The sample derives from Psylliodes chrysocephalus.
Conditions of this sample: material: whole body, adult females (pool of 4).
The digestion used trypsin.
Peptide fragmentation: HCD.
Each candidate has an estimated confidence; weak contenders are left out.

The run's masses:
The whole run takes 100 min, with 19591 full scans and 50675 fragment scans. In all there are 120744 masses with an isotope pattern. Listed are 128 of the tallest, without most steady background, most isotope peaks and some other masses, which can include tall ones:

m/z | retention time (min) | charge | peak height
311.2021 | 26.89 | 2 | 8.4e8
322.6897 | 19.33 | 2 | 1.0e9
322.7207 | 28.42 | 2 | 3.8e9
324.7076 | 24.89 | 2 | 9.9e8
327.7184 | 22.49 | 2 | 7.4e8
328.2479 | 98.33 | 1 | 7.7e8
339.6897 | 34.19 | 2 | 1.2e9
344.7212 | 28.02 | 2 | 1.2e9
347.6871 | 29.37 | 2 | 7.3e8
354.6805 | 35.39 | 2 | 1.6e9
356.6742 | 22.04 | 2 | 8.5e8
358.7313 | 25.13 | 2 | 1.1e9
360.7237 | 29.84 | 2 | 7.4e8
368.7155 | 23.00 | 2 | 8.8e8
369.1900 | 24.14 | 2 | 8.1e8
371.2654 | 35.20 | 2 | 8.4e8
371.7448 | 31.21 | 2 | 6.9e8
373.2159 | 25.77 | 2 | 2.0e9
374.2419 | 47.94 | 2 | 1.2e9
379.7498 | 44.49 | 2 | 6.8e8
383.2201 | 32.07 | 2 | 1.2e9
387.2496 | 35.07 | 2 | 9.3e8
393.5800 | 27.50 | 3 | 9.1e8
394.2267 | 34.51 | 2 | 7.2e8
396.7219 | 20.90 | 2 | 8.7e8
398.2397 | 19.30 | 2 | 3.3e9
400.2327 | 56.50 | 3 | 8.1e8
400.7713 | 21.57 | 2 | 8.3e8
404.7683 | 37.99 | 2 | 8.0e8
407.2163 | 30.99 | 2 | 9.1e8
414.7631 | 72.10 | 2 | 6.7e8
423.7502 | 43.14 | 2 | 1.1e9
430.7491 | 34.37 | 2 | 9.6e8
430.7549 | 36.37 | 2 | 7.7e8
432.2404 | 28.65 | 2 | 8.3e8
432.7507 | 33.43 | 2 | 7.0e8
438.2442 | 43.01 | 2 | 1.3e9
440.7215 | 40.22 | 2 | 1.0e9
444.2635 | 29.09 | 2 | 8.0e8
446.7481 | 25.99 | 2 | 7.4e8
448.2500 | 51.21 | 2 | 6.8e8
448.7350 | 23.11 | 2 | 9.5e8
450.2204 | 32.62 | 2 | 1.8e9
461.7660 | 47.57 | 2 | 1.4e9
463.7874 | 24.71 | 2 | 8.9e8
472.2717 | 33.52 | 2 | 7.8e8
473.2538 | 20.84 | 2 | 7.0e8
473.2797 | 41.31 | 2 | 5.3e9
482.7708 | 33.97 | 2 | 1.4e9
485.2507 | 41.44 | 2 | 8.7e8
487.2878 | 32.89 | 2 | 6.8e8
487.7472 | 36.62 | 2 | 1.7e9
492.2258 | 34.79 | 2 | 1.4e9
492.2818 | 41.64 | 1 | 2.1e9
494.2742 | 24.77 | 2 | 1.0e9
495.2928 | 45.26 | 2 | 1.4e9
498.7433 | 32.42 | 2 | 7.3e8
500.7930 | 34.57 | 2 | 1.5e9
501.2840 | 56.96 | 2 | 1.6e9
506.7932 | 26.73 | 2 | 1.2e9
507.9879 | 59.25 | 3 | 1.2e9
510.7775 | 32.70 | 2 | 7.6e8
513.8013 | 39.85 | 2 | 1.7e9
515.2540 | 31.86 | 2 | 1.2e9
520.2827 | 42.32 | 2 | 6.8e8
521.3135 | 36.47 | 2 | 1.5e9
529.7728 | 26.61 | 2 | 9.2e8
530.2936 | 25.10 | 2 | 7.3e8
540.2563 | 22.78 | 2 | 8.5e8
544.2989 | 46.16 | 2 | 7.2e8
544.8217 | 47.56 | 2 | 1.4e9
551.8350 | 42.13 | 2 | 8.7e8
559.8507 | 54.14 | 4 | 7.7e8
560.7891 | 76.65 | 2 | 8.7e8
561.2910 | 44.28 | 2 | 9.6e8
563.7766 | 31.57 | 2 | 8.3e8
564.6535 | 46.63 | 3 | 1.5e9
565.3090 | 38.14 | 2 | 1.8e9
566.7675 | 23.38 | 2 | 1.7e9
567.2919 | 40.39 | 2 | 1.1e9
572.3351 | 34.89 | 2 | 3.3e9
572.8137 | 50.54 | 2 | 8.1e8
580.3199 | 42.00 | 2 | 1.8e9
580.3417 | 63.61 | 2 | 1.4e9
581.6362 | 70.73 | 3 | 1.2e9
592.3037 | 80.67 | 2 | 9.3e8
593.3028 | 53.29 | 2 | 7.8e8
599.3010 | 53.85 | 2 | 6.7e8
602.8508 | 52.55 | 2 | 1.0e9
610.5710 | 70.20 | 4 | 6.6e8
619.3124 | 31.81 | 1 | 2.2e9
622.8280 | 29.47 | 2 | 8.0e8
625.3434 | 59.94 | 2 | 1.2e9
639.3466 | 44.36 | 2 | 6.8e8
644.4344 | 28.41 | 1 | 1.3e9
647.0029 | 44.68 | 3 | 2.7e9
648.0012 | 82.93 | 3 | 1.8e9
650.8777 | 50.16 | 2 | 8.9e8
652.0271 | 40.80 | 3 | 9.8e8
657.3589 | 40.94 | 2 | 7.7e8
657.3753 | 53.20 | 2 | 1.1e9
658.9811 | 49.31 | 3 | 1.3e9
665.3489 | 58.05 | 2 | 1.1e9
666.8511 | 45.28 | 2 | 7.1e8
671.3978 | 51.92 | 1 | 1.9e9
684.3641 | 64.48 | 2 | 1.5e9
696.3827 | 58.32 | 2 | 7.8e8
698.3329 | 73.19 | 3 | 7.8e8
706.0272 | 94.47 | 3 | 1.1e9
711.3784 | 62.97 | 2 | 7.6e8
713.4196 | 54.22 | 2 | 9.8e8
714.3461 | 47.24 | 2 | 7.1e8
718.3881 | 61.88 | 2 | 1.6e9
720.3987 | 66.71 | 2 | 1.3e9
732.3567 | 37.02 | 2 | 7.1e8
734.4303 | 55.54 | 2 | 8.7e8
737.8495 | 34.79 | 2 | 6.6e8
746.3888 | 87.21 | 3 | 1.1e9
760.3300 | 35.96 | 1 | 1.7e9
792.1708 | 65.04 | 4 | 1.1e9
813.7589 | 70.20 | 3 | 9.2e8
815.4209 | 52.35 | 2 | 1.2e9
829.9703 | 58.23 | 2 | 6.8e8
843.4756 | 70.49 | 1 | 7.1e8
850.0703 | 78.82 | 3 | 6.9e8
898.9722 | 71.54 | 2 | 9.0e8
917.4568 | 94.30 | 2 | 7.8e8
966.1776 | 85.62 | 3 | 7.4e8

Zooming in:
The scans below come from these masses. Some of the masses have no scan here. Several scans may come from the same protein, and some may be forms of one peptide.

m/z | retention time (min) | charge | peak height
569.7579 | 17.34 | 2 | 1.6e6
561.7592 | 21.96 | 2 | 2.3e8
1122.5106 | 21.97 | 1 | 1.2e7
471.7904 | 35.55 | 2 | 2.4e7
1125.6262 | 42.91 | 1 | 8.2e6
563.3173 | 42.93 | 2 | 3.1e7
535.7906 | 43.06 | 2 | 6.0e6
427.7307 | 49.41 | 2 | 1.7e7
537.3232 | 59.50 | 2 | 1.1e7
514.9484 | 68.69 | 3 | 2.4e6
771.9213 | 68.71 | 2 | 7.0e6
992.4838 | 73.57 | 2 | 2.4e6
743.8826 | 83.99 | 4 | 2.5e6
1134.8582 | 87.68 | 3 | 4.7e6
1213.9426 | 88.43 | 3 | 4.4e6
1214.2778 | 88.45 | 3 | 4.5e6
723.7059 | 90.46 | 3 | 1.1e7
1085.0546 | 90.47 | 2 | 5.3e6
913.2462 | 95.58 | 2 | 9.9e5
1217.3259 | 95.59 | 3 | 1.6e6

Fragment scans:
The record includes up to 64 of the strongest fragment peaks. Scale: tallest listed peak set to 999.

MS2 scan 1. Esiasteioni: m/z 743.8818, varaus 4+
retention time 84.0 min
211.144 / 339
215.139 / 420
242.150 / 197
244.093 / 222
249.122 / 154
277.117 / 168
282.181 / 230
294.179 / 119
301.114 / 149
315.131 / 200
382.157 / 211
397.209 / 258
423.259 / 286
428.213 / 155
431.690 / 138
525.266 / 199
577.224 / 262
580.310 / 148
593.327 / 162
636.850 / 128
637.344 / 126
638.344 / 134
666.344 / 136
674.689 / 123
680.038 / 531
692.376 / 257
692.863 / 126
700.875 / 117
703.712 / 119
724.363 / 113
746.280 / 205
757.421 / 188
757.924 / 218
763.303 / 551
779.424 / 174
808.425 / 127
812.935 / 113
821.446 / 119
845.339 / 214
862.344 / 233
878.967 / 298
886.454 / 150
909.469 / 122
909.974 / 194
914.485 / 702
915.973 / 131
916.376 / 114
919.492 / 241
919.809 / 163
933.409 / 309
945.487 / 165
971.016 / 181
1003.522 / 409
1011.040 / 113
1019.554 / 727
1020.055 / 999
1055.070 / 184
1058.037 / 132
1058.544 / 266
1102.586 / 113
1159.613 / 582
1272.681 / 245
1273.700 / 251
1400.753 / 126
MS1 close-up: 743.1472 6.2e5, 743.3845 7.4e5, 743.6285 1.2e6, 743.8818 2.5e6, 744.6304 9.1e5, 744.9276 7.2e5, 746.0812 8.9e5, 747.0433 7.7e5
Top hit: FEGNEWVAPIADQLQLGVSHLQDYLK at M+2 - 99%
Source protein: Disease resistance R13L4/SHOC-2-like LRR domain-containing protein (PSYICH_LOCUS2098, A0A9P0CJR2)
Fragment annotation: 211.144 [PI internal] | 242.150 [QL internal] | 244.093 [NE internal] | 249.122 [a2] | 277.117 [b2] | 282.181 [API internal] | 301.114 [EGN internal] | 315.131 [ADQ internal] | 397.209 [PIAD internal] | 423.259 [y3] | 428.213 [IADQ internal] | 525.266 [PIADQ internal] | 577.224 [b5] | 580.310 [y10(2+)] | 636.850 [y11(2+)] | 666.344 [y5] | 680.038 [y18(3+)] | 692.376 [y12-17(2+)] | 700.875 [y12(2+)] | 703.712 [y19(3+)] | 746.280 [b6-17] | 757.421 [y13(2+)] | 757.924 [y13(2+) 13C] | 763.303 [b6] | 779.424 [y6] | 812.935 [y14-17(2+)] | 821.446 [y14(2+)] | 845.339 [b7-17] | 878.967 [y15(2+)] | 914.485 [y16(2+)] | 916.376 [b8-17] | 933.409 [b8] | 971.016 [y17(2+)] | 1003.522 [y8] | 1011.040 [y18-17(2+)] | 1019.554 [y18(2+)] | 1020.055 [y18(2+) 13C] | 1055.070 [y19(2+)] | 1102.586 [y9] | 1159.613 [y10] | 1272.681 [y11] | 1400.753 [y12]

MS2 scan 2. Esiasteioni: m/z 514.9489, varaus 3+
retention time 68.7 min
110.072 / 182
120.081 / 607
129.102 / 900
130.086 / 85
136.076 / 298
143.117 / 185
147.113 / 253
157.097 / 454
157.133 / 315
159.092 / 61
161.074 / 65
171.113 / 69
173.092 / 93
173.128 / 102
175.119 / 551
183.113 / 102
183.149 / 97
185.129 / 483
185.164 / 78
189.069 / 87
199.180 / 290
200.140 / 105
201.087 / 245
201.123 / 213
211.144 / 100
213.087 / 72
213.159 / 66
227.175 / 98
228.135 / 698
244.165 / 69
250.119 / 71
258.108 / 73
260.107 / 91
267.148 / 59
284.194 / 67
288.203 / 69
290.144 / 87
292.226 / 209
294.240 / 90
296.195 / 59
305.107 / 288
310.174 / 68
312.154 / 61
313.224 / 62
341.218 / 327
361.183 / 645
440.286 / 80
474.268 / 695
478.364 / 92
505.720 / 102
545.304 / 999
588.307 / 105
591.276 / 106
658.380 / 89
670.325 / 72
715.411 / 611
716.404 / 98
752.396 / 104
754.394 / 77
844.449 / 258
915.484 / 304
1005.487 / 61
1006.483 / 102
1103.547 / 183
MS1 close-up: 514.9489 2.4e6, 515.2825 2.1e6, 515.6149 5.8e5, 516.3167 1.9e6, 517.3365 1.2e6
Top hit: GVALVGMAEGLALADR - 99%
Source protein: Cytokine-like nuclear factor N-PAC (PSYICH_LOCUS3594, A0A9P0GAM1)
Fragment annotation: 129.102 [a2] | 143.117 [VA-28 internal] | 157.097 [b2] | 157.133 [AL-28 internal] | 161.074 [GM-28 internal] | 171.113 [VA internal] | 173.092 [AE-28 internal] | 175.119 [y1] | 185.129 [AL internal] | 185.164 [LV-28 internal] | 189.069 [GM internal] | 200.140 [a3] | 201.087 [AE internal] | 213.159 [LV internal] | 228.135 [b3] | 258.108 [AEG internal] | 260.107 [GMA internal] | 284.194 [VAL internal] | 290.144 [y2] | 313.224 [a4] | 341.218 [b4] | 361.183 [y3] | 440.286 [b5] | 474.268 [y4] | 545.304 [y5] | 658.380 [y6] | 715.411 [y7] | 844.449 [y8] | 915.484 [y9] | 1103.547 [y11]

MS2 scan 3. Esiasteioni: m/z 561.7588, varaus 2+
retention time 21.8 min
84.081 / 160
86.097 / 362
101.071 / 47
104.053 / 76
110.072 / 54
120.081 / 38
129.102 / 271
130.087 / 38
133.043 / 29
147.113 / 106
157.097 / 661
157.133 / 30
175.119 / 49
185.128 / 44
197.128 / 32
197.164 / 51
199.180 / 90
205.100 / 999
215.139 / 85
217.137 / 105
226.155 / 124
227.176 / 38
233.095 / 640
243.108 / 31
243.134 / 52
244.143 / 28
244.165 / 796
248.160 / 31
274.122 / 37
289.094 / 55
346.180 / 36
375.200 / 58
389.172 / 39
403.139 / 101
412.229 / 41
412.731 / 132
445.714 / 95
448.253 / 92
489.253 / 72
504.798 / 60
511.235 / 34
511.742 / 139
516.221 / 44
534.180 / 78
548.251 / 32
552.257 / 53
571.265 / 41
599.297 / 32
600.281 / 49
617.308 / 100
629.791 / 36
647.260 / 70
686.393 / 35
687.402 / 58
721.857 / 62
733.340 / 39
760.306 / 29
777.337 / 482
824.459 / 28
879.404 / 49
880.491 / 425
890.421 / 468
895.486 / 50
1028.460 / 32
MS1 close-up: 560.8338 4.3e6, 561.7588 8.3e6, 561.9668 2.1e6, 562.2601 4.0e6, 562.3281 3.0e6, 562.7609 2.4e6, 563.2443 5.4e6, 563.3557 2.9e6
Top hit: TMIC(cam)QNMPK - 99%
Source protein: Uncharacterized protein (PSYICH_LOCUS2493, A0A9P0CHA6)
Fragment annotation: 84.081 [Imm-K-17] | 86.097 [Imm-L/I] | 101.071 [Imm-Q] | 104.053 [Imm-M] | 129.102 [y1-18] | 130.087 [y1-17] | 133.043 [Imm-C(cam)] | 147.113 [y1] | 205.100 [a2] | 226.155 [y2-18] | 233.095 [b2] | 243.108 [QN internal] | 244.165 [y2] | 274.122 [IC(cam) internal] | 289.094 [C(cam)Q internal] | 346.180 [b3] | 389.172 [y6(2+)] | 403.139 [C(cam)QN internal] | 445.714 [y7(2+)] | 489.253 [y4] | 511.235 [y8(2+)] | 516.221 [IC(cam)QN internal] | 534.180 [C(cam)QNM internal] | 600.281 [y5-17] | 617.308 [y5] | 760.306 [y6-17] | 777.337 [y6] | 890.421 [y7]

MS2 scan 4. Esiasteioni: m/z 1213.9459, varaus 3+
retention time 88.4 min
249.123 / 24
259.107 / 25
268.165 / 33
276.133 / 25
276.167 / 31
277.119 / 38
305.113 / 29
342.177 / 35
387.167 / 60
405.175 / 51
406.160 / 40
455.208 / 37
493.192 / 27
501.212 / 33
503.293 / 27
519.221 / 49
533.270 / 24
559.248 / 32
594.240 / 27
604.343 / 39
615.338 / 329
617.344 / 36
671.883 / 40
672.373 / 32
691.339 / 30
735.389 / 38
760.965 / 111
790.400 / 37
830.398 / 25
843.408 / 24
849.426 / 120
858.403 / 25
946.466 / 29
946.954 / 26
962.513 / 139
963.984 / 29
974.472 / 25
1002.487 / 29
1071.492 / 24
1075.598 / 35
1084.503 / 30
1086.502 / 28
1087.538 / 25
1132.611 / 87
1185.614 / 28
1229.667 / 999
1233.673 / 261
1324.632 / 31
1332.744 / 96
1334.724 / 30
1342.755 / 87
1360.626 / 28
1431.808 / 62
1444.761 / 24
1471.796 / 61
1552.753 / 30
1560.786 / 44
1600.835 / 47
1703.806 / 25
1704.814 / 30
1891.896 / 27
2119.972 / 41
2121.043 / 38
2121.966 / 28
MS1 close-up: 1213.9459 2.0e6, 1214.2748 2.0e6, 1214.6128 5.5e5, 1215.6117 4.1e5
Top hit: EFQNPELDLFDKNITSFEELPGLLNMTNITR at M+1 - 98%
Source protein: Disease resistance R13L4/SHOC-2-like LRR domain-containing protein (PSYICH_LOCUS2098, A0A9P0CJR2)
Fragment annotation: 249.123 [a2] | 259.107 [b2-18] | 268.165 [LPG internal] | 276.133 [FQ internal] | 276.167 [y2] | 277.119 [b2] | 387.167 [b3-18] | 405.175 [b3] | 406.160 [FEE internal] | 493.192 [SFEE internal] | 501.212 [b4-18] | 503.293 [y4] | 519.221 [b4] | 604.343 [y5] | 615.338 [y11(2+)] | 671.883 [y12(2+)] | 735.389 [y6] | 843.408 [b14-18(2+)] | 849.426 [y7] | 858.403 [b7] | 946.466 [b16(2+)] | 962.513 [y8] | 1075.598 [y9] | 1084.503 [b18(2+)] | 1086.502 [b9] | 1132.611 [y10] | 1229.667 [y11] | 1342.755 [y12] | 1471.796 [y13] | 1560.786 [y27(2+)] | 1600.835 [y14] | 1703.806 [b14] | 1704.814 [b14 13C] | 1891.896 [b16]

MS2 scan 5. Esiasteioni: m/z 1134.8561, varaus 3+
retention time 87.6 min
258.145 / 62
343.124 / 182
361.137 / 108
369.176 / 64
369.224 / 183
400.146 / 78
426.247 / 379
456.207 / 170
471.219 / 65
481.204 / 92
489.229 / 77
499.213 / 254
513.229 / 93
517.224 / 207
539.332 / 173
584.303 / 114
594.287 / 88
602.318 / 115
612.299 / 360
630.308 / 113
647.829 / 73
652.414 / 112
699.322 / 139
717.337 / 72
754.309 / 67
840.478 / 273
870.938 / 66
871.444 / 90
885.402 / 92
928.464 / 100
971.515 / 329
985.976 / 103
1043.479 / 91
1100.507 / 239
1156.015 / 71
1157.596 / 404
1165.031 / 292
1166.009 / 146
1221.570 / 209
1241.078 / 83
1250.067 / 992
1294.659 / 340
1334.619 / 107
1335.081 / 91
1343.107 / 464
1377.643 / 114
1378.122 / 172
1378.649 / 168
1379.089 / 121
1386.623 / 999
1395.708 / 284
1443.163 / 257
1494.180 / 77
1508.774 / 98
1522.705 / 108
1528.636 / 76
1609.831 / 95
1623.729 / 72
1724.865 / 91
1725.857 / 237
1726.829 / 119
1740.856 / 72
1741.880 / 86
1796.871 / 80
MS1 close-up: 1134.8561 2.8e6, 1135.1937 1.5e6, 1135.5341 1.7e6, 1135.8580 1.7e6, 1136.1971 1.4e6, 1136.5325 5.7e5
Top hit: GVSDGTISWGLENDDDMTLTHWMGMIIGPPR at M+1 - 99%
Source protein: UBC core domain-containing protein (PSYICH_LOCUS12463, A0A9P0D8U9)
Fragment annotation: 361.137 [SDGT internal] | 369.224 [y3] | 426.247 [y4] | 489.229 [a6] | 499.213 [b6-18] | 517.224 [b6] | 539.332 [y5] | 602.318 [a7] | 612.299 [b7-18] | 630.308 [b7] | 647.829 [y11(2+)] | 652.414 [y6] | 699.322 [b8-18] | 717.337 [b8] | 840.478 [y8] | 870.938 [y15(2+)] | 871.444 [y15(2+) 13C] | 885.402 [b9-18] | 928.464 [y16(2+)] | 971.515 [y9] | 985.976 [y17(2+)] | 1043.479 [y18(2+)] | 1100.507 [y19(2+)] | 1156.015 [y20-18(2+)] | 1157.596 [y10] | 1165.031 [y20(2+)] | 1221.570 [y21(2+)] | 1241.078 [y22-18(2+)] | 1250.067 [y22(2+)] | 1294.659 [y11] | 1334.619 [y23-17(2+)] | 1343.107 [y23(2+)] | 1377.643 [y24-18(2+)] | 1378.122 [y24-17(2+)] | 1378.649 [y12-17] | 1386.623 [y24(2+)] | 1395.708 [y12] | 1443.163 [y25(2+)] | 1508.774 [y13] | 1528.636 [b15-18] | 1609.831 [y14] | 1740.856 [y15]

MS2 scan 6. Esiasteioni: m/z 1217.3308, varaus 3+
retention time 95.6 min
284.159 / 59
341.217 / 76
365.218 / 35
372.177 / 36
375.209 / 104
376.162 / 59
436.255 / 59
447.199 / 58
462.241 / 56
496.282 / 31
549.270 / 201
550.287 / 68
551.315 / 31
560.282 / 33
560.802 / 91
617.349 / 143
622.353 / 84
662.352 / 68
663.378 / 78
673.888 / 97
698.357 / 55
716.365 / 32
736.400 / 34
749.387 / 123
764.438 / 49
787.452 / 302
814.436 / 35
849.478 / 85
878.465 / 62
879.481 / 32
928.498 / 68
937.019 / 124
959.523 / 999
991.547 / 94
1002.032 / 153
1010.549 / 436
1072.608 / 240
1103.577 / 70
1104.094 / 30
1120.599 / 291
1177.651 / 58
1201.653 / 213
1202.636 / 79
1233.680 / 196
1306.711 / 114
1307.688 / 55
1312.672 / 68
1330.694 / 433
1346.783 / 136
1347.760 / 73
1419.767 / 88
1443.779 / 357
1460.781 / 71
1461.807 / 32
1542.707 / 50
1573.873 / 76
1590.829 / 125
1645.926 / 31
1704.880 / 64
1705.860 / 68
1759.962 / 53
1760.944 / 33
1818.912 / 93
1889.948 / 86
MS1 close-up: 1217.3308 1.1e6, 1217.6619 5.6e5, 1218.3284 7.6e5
Top hit: SVPPGLANLTNLEILNLANNFIEELPLSLSSMPK at M+1 - 95%
Source protein: Disease resistance R13L4/SHOC-2-like LRR domain-containing protein (PSYICH_LOCUS2098, A0A9P0CJR2)
Fragment annotation: 284.159 [b3] | 341.217 [ILN internal] | 365.218 [PPGL internal] | 372.177 [IEE internal] | 375.209 [y3] | 376.162 [NNF internal] | 436.255 [PPGLA internal] | 447.199 [ANNF internal] | 462.241 [y4] | 549.270 [y5] | 551.315 [b6] | 622.353 [b7] | 662.352 [y6] | 736.400 [b8] | 749.387 [y7] | 849.478 [b9] | 959.523 [y9] | 1002.032 [y18(2+)] | 1072.608 [y10] | 1177.651 [b12] | 1201.653 [y11] | 1306.711 [b13] | 1312.672 [y12-18] | 1330.694 [y12] | 1419.767 [b14] | 1443.779 [y13] | 1590.829 [y14] | 1704.880 [y15] | 1759.962 [b17] | 1818.912 [y16] | 1889.948 [y17]

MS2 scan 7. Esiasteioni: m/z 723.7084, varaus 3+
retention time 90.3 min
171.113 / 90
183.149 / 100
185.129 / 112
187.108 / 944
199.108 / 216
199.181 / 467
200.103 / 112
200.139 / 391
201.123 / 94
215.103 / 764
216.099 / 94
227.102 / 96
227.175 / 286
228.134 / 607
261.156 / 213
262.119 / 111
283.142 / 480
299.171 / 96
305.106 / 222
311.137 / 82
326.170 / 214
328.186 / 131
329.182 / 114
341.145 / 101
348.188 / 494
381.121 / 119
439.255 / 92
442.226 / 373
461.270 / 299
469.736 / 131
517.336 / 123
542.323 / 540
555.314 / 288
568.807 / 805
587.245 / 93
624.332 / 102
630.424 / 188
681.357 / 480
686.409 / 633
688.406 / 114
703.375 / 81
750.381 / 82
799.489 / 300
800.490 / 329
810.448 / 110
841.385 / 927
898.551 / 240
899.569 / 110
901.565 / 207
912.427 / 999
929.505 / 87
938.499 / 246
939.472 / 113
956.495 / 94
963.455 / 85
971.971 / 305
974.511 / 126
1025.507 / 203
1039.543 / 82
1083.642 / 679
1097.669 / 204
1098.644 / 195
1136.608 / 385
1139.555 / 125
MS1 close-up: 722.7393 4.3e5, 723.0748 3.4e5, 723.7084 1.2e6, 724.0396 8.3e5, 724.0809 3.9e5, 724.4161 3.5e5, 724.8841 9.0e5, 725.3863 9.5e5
Top hit: DVLNIFNLTNLAC(cam)GYLSNK - 99%
Source protein: Cytokine-like nuclear factor N-PAC (PSYICH_LOCUS3594, A0A9P0GAM1)
Fragment annotation: 187.108 [a2] | 215.103 [b2] | 261.156 [y2] | 299.171 [NLA internal] | 328.186 [b3] | 329.182 [NLT internal] | 348.188 [y3] | 381.121 [C(cam)GY internal] | 442.226 [b4] | 461.270 [y4] | 555.314 [b5] | 624.332 [y5] | 681.357 [y6] | 841.385 [y7] | 912.427 [y8] | 929.505 [b8] | 1025.507 [y9] | 1139.555 [y10]

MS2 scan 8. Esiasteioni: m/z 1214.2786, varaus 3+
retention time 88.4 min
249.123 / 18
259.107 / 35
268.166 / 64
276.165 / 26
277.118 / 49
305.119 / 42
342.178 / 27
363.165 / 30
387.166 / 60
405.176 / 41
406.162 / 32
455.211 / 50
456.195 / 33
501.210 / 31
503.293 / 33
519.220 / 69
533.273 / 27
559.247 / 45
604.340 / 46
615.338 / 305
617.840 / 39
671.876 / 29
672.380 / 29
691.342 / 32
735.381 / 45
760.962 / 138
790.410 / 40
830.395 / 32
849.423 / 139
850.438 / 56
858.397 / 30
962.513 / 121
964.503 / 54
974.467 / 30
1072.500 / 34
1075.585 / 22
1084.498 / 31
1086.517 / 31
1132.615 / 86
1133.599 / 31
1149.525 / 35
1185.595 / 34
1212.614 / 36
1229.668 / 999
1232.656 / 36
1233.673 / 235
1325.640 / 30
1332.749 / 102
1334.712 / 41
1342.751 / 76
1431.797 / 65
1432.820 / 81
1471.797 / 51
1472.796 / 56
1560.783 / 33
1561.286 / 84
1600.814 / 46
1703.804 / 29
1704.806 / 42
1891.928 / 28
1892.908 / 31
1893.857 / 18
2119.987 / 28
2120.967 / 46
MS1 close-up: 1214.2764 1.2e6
Top hit: EFQNPELDLFDKN(deam)ITSFEELPGLLNMTNITR at M+1 - 55%; EFQNPELDLFDKNITSFEELPGLLNMTNITR at M+2 - 30%
Source protein: Disease resistance R13L4/SHOC-2-like LRR domain-containing protein (PSYICH_LOCUS2098, A0A9P0CJR2)
Fragment annotation for the leading candidate: 249.123 [a2] | 259.107 [b2-18] | 268.166 [LPG internal] | 276.165 [y2] | 277.118 [b2] | 387.166 [b3-18] | 405.176 [b3] | 406.162 [FEE internal] | 455.211 [PELD internal] | 501.210 [b4-18] | 503.293 [y4] | 519.220 [b4] | 604.340 [y5] | 615.338 [y11(2+)] | 671.876 [y12(2+)] | 672.380 [y12(2+) 13C] | 735.381 [y6] | 849.423 [y7] | 858.397 [b7] | 962.513 [y8] | 1075.585 [y9] | 1086.517 [b9] | 1132.615 [y10] | 1149.525 [b19(2+)] | 1229.668 [y11] | 1342.751 [y12] | 1471.797 [y13] | 1472.796 [y13 13C] | 1561.286 [y27(2+)] | 1600.814 [y14] | 1704.806 [b14] | 1892.908 [b16]

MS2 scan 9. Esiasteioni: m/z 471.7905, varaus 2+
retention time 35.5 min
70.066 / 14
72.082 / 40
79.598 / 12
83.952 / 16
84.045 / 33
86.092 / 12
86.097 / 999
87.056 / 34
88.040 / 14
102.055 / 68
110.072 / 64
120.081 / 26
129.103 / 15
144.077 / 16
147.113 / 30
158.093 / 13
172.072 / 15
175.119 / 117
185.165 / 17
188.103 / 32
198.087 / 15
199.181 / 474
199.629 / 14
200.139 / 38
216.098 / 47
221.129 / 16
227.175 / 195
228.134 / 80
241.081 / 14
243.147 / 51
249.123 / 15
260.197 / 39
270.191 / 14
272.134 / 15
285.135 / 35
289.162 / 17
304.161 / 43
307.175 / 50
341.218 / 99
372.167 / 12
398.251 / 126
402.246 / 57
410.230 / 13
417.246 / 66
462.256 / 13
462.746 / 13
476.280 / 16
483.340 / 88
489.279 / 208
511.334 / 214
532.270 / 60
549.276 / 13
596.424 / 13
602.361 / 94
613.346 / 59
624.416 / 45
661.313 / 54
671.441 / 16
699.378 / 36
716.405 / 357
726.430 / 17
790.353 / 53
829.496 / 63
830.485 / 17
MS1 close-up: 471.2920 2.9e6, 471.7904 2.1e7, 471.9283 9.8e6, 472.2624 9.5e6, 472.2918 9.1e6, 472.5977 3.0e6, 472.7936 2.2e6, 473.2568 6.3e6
Top hit: ILNLSINR - 99%
Source protein: Disease resistance R13L4/SHOC-2-like LRR domain-containing protein (PSYICH_LOCUS2098, A0A9P0CJR2)
Fragment annotation: 86.097 [Imm-L/I] | 87.056 [Imm-N] | 158.093 [y1-17] | 175.119 [y1] | 199.181 [a2] | 200.139 [LN-28 internal] | 227.175 [b2] | 228.134 [LN internal] | 272.134 [y2-17] | 289.162 [y2] | 341.218 [b3] | 402.246 [y3] | 489.279 [y4] | 602.361 [y5] | 699.378 [y6-17] | 716.405 [y6] | 829.496 [y7]
Another precursor seems to contribute: RIQLLEEDLER/3 at m/z 471.93, with 270.191 [b2] | 304.161 [y2] | 398.251 [b3] | 417.246 [y3] | 511.334 [b4] | 532.270 [y4] | 624.416 [b5] | 661.313 [y5] | 790.353 [y6]

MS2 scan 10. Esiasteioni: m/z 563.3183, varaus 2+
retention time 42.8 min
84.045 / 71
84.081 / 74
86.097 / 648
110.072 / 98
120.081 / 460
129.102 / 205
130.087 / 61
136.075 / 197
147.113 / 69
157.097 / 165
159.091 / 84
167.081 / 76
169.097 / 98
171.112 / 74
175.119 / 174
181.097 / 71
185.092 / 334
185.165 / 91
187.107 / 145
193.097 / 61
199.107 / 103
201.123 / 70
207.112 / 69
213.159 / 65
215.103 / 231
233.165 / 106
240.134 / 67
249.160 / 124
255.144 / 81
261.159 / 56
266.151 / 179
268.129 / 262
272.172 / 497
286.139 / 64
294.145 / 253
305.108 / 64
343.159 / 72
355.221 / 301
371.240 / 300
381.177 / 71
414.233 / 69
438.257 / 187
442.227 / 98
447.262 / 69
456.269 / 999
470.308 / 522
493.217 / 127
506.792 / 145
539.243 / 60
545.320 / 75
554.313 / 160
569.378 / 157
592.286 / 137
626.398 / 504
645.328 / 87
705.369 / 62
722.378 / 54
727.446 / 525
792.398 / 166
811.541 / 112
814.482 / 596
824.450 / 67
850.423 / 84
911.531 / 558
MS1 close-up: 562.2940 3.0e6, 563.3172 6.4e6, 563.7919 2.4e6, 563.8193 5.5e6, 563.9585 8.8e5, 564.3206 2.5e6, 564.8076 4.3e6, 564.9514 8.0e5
Top hit: (ac)-ATPSTGVVVPR - 99%
Source protein: UBC core domain-containing protein (PSYICH_LOCUS12463, A0A9P0D8U9)
Fragment annotation: 129.102 [GV-28 internal] | 157.097 [GV internal] | 167.081 [PS-18 internal] | 175.119 [y1] | 181.097 [TP-18 internal] | 185.092 [PS internal] | 187.107 [a2] | 199.107 [TP internal] | 215.103 [b2] | 255.144 [y2-17] | 268.129 [TPS-18 internal] | 272.172 [y2] | 286.139 [TPS internal] | 294.145 [b3-18] | 343.159 [PSTG internal] | 355.221 [y7-18(2+)] | 371.240 [y3] | 381.177 [b4-18] | 442.227 [PSTGV internal] | 447.262 [y9-18(2+)] | 456.269 [y9(2+)] | 470.308 [y4] | 506.792 [y10(2+)] | 539.243 [b6-18] | 554.313 [precursor-18(2+)] | 569.378 [y5] | 626.398 [y6] | 727.446 [y7] | 814.482 [y8] | 911.531 [y9]
Another precursor seems to contribute: LGKPNPDIFLVC(cam)ASR/3 at m/z 562.97, with 171.112 [b2] | 493.217 [y4] | 592.286 [y5] | 705.369 [y6] | 722.378 [b7]

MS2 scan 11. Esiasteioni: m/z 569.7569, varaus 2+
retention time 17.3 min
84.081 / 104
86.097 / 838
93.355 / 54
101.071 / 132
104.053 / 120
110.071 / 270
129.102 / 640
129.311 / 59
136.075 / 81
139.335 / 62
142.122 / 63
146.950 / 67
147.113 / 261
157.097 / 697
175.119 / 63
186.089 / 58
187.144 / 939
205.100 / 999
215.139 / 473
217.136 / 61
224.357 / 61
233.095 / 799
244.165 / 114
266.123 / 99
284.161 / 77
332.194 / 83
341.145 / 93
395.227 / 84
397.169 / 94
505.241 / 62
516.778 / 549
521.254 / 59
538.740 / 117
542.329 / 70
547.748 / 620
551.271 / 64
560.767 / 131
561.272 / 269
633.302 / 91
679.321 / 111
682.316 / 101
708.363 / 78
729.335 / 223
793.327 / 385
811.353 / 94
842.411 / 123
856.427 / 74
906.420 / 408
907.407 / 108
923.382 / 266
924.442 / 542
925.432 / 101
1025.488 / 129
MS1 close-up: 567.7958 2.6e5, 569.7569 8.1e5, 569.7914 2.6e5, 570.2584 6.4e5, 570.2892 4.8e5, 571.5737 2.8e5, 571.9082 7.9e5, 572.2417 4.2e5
Compared with scan 3, the neutral mass is about 16.00 Da heavier. The peaks in common include scan 3's b2, y1 and y2. Moved by the same mass, divided by the ion's charge: that scan's y4 to 505.241, y5 to 633.302, y6 to 793.327, y6(2+) to 397.169, y7 to 906.420.
Top hit: TMIC(cam)QNM(ox)PK - 99%
Source protein: Uncharacterized protein (PSYICH_LOCUS2493, A0A9P0CHA6)
Fragment annotation: 84.081 [Imm-K-17] | 86.097 [Imm-L/I] | 101.071 [Imm-Q] | 104.053 [Imm-M] | 129.102 [y1-18] | 147.113 [y1] | 205.100 [a2] | 233.095 [b2] | 244.165 [y2] | 397.169 [y6(2+)] | 505.241 [y4] | 633.302 [y5] | 729.335 [y6-64] | 793.327 [y6] | 906.420 [y7]
Another precursor seems to contribute: ITSENAQTFK/2 at m/z 569.79, with 215.139 [b2] | 395.227 [y3] | 708.363 [y6] | 924.442 [y8] | 1025.488 [y9]

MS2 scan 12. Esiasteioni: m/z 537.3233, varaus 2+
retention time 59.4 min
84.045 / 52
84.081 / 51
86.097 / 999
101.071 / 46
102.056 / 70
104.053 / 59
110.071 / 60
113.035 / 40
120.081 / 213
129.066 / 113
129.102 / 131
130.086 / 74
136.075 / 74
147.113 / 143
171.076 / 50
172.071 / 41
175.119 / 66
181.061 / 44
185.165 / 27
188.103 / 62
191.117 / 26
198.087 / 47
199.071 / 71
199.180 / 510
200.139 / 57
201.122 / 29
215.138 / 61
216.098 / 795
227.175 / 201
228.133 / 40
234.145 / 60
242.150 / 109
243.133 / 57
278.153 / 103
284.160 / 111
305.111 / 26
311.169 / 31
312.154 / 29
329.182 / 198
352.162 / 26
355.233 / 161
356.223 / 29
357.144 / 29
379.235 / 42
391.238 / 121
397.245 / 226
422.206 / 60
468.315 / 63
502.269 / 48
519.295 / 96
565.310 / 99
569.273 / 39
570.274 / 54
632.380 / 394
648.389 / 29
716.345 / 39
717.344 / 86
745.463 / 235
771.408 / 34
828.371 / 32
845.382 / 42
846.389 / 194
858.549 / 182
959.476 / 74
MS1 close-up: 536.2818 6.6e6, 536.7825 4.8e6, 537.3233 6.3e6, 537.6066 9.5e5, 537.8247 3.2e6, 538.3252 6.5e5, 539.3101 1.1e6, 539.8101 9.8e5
Top hit: TNLILQLMK - 99%
Source protein: Cytokine-like nuclear factor N-PAC (PSYICH_LOCUS3594, A0A9P0GAM1)
Fragment annotation: 84.045 [Imm-Q-17] | 84.081 [Imm-K-17] | 86.097 [Imm-L/I] | 101.071 [Imm-Q] | 104.053 [Imm-M] | 129.102 [y1-18] | 130.086 [y1-17] | 147.113 [y1] | 188.103 [a2] | 198.087 [b2-18] | 199.071 [b2-17] | 200.139 [NL-28 internal] | 216.098 [b2] | 228.133 [NL internal] | 242.150 [LQ internal] | 278.153 [y2] | 311.169 [b3-18] | 312.154 [b3-17] | 329.182 [b3] | 355.233 [ILQ internal] | 391.238 [y3] | 468.315 [LILQ internal] | 502.269 [y4-17] | 519.295 [y4] | 632.380 [y5] | 745.463 [y6] | 858.549 [y7]
Another precursor seems to contribute: ILEFFGMSK/2 at m/z 536.28, with 227.175 [b2] | 234.145 [y2] | 422.206 [y4] | 569.273 [y5] | 716.345 [y6] | 845.382 [y7]

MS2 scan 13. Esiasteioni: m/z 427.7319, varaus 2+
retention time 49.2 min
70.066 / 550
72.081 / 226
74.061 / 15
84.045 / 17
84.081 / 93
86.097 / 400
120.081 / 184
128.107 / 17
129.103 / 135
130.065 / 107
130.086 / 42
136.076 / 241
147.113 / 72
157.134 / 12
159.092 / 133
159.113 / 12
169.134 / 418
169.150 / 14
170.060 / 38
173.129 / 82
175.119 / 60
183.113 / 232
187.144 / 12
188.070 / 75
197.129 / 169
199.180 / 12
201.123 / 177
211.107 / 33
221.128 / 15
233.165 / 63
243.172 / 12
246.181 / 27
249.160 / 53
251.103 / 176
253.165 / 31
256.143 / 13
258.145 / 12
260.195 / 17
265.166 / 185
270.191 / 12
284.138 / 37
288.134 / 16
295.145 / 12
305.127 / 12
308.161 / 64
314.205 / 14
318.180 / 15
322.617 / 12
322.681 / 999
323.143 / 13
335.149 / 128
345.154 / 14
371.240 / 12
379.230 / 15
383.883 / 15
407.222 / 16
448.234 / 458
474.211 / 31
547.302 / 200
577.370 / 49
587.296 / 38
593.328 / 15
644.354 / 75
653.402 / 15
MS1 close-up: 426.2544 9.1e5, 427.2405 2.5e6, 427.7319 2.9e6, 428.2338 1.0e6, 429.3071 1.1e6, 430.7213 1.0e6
Top hit: (pyro)-QVPVLC(cam)R - 99%
Source protein: UBC core domain-containing protein (PSYICH_LOCUS12463, A0A9P0D8U9)
Fragment annotation: 70.066 [Imm-P] | 72.081 [Imm-V] | 84.045 [a1] | 86.097 [Imm-L/I] | 169.134 [VP-28 internal] | 175.119 [y1] | 183.113 [a2] | 197.129 [VP internal] | 211.107 [b2] | 308.161 [b3] | 322.681 [y5(2+)] | 335.149 [y2] | 448.234 [y3] | 547.302 [y4] | 644.354 [y5]

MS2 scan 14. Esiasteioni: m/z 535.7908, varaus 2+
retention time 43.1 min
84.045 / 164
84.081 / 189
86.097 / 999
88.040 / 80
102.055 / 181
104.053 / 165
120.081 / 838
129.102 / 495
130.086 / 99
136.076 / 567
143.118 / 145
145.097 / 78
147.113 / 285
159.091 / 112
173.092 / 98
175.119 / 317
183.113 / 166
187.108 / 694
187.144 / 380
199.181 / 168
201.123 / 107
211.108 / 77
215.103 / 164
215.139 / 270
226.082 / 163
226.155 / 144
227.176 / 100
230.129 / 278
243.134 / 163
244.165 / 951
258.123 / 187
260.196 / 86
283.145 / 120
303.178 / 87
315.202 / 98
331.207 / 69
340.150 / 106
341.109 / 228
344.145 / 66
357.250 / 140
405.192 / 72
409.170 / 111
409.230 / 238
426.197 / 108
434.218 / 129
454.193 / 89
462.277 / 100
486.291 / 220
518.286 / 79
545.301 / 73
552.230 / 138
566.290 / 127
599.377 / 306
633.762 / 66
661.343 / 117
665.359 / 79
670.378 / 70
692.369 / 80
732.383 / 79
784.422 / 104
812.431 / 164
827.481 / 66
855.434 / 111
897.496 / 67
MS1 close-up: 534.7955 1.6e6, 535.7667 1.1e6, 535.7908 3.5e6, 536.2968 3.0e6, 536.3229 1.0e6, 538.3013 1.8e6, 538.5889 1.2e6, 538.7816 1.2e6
Top hit: ENDLIELPK - 99%
Source protein: Disease resistance R13L4/SHOC-2-like LRR domain-containing protein (PSYICH_LOCUS2098, A0A9P0CJR2)
Fragment annotation: 84.045 [Imm-E-18] | 84.081 [Imm-K-17] | 86.097 [Imm-L/I] | 88.040 [Imm-D] | 102.055 [a1] | 129.102 [y1-18] | 130.086 [y1-17] | 147.113 [y1] | 226.082 [b2-18] | 226.155 [y2-18] | 244.165 [y2] | 341.109 [b3-18] | 357.250 [y3] | 454.193 [b4-18] | 486.291 [y4] | 599.377 [y5] | 827.481 [y7]

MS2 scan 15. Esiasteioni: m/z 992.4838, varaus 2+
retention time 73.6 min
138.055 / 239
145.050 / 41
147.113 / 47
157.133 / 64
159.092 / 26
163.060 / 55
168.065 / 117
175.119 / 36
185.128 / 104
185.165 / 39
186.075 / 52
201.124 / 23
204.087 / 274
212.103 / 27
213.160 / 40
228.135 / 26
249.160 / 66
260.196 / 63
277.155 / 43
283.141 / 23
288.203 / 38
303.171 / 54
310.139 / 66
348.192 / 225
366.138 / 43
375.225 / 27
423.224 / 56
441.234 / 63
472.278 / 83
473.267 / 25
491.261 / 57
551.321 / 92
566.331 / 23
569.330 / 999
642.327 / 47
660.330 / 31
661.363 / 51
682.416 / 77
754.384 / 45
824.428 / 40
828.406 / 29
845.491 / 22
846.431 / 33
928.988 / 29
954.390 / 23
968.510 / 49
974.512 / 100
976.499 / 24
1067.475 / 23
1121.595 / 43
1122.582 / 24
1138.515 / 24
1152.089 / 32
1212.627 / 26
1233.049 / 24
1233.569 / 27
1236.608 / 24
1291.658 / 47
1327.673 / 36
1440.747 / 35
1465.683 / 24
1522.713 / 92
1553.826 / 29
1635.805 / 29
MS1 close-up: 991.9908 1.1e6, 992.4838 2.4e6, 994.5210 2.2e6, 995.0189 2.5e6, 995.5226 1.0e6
Top hit: ALYLGDNDFEYLPPDIK at M+1 - 90%
Source protein: Disease resistance R13L4/SHOC-2-like LRR domain-containing protein (PSYICH_LOCUS2098, A0A9P0CJR2)
Fragment annotation: 147.113 [y1] | 157.133 [a2] | 185.128 [b2] | 249.160 [LY-28 internal] | 260.196 [y2] | 277.155 [LY internal] | 310.139 [PPD internal] | 348.192 [b3] | 375.225 [y3] | 423.224 [LPPD internal] | 472.278 [y4] | 551.321 [y5-18] | 569.330 [y5] | 682.416 [y6] | 845.491 [y7] | 974.512 [y8] | 1121.595 [y9] | 1138.515 [b10] | 1236.608 [y10] | 1465.683 [y12] | 1522.713 [y13] | 1635.805 [y14]

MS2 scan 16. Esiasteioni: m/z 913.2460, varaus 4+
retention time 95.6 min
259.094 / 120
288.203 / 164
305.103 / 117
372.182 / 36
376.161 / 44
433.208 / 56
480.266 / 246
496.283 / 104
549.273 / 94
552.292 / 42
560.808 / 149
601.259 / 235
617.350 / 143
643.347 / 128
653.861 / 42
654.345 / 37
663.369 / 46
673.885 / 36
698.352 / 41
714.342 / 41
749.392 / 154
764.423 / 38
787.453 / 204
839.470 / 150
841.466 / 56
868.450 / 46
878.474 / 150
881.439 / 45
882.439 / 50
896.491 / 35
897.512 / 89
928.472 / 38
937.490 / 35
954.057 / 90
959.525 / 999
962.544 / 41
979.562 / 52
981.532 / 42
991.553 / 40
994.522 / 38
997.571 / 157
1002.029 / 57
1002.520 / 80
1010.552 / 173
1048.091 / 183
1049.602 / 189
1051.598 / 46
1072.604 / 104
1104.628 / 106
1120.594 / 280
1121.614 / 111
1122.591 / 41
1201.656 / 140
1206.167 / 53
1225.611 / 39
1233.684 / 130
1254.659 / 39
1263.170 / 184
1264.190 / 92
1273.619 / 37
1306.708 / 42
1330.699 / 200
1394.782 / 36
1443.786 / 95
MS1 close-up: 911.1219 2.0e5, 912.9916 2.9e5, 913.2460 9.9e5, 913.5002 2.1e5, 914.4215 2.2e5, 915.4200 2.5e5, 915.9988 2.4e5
Top hit: SVPPGLANLTNLEILNLANNFIEELPLSLSSMPK at M+1 - 85%
Source protein: Disease resistance R13L4/SHOC-2-like LRR domain-containing protein (PSYICH_LOCUS2098, A0A9P0CJR2)
Fragment annotation: 376.161 [NNF internal] | 480.266 [y9(2+)] | 549.273 [y5] | 749.392 [y7] | 959.525 [y9] | 1002.029 [y18(2+)] | 1072.604 [y10] | 1201.656 [y11] | 1306.708 [b13] | 1330.699 [y12] | 1443.786 [y13]

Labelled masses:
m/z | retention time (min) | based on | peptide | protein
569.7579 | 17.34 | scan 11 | TMIC(cam)QNM(ox)PK | Uncharacterized protein (A0A9P0CHA6)
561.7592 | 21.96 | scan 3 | TMIC(cam)QNMPK | Uncharacterized protein (A0A9P0CHA6)
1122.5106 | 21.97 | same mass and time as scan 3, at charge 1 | TMIC(cam)QNMPK | Uncharacterized protein (A0A9P0CHA6)
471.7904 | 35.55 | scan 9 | ILNLSINR | Disease resistance R13L4/SHOC-2-like LRR domain-containing protein (A0A9P0CJR2)
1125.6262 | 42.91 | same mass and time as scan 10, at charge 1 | (ac)-ATPSTGVVVPR | UBC core domain-containing protein (A0A9P0D8U9)
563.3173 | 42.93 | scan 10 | (ac)-ATPSTGVVVPR | UBC core domain-containing protein (A0A9P0D8U9)
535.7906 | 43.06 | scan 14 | ENDLIELPK | Disease resistance R13L4/SHOC-2-like LRR domain-containing protein (A0A9P0CJR2)
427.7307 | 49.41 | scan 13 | (pyro)-QVPVLC(cam)R | UBC core domain-containing protein (A0A9P0D8U9)
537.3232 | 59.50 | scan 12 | TNLILQLMK | Cytokine-like nuclear factor N-PAC (A0A9P0GAM1)
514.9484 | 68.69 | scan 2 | GVALVGMAEGLALADR | Cytokine-like nuclear factor N-PAC (A0A9P0GAM1)
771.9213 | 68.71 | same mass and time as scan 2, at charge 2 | GVALVGMAEGLALADR | Cytokine-like nuclear factor N-PAC (A0A9P0GAM1)
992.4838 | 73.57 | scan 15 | ALYLGDNDFEYLPPDIK at M+1 | Disease resistance R13L4/SHOC-2-like LRR domain-containing protein (A0A9P0CJR2)
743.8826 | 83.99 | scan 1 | FEGNEWVAPIADQLQLGVSHLQDYLK at M+2 | Disease resistance R13L4/SHOC-2-like LRR domain-containing protein (A0A9P0CJR2)
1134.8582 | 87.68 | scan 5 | GVSDGTISWGLENDDDMTLTHWMGMIIGPPR at M+1 | UBC core domain-containing protein (A0A9P0D8U9)
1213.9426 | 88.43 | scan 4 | EFQNPELDLFDKNITSFEELPGLLNMTNITR at M+1 | Disease resistance R13L4/SHOC-2-like LRR domain-containing protein (A0A9P0CJR2)
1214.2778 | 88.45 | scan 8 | EFQNPELDLFDKN(deam)ITSFEELPGLLNMTNITR at M+1 (uncertain) | Disease resistance R13L4/SHOC-2-like LRR domain-containing protein (A0A9P0CJR2)
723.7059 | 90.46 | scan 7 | DVLNIFNLTNLAC(cam)GYLSNK | Cytokine-like nuclear factor N-PAC (A0A9P0GAM1)
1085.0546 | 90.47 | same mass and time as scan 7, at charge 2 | DVLNIFNLTNLAC(cam)GYLSNK | Cytokine-like nuclear factor N-PAC (A0A9P0GAM1)
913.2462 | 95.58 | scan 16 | SVPPGLANLTNLEILNLANNFIEELPLSLSSMPK at M+1 | Disease resistance R13L4/SHOC-2-like LRR domain-containing protein (A0A9P0CJR2)
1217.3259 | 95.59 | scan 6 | SVPPGLANLTNLEILNLANNFIEELPLSLSSMPK at M+1 | Disease resistance R13L4/SHOC-2-like LRR domain-containing protein (A0A9P0CJR2)

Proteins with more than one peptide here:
- Scans 1, 4, 6, 8, 9, 14, 15 and 16: 6 peptides of Disease resistance R13L4/SHOC-2-like LRR domain-containing protein (PSYICH_LOCUS2098, A0A9P0CJR2). These scans cover residues 13-43, 53-86, 89-96, 137-153, 165-173 and 212-237 of its 270 residues.
- Scans 2, 7 and 12: 3 peptides of Cytokine-like nuclear factor N-PAC (PSYICH_LOCUS3594, A0A9P0GAM1). These scans cover residues 409-433 and 440-458 of its 527 residues.
- Scans 5, 10 and 13: 3 peptides of UBC core domain-containing protein (PSYICH_LOCUS12463, A0A9P0D8U9). These scans cover residues 2-12, 26-56 and 103-109 of its 144 residues.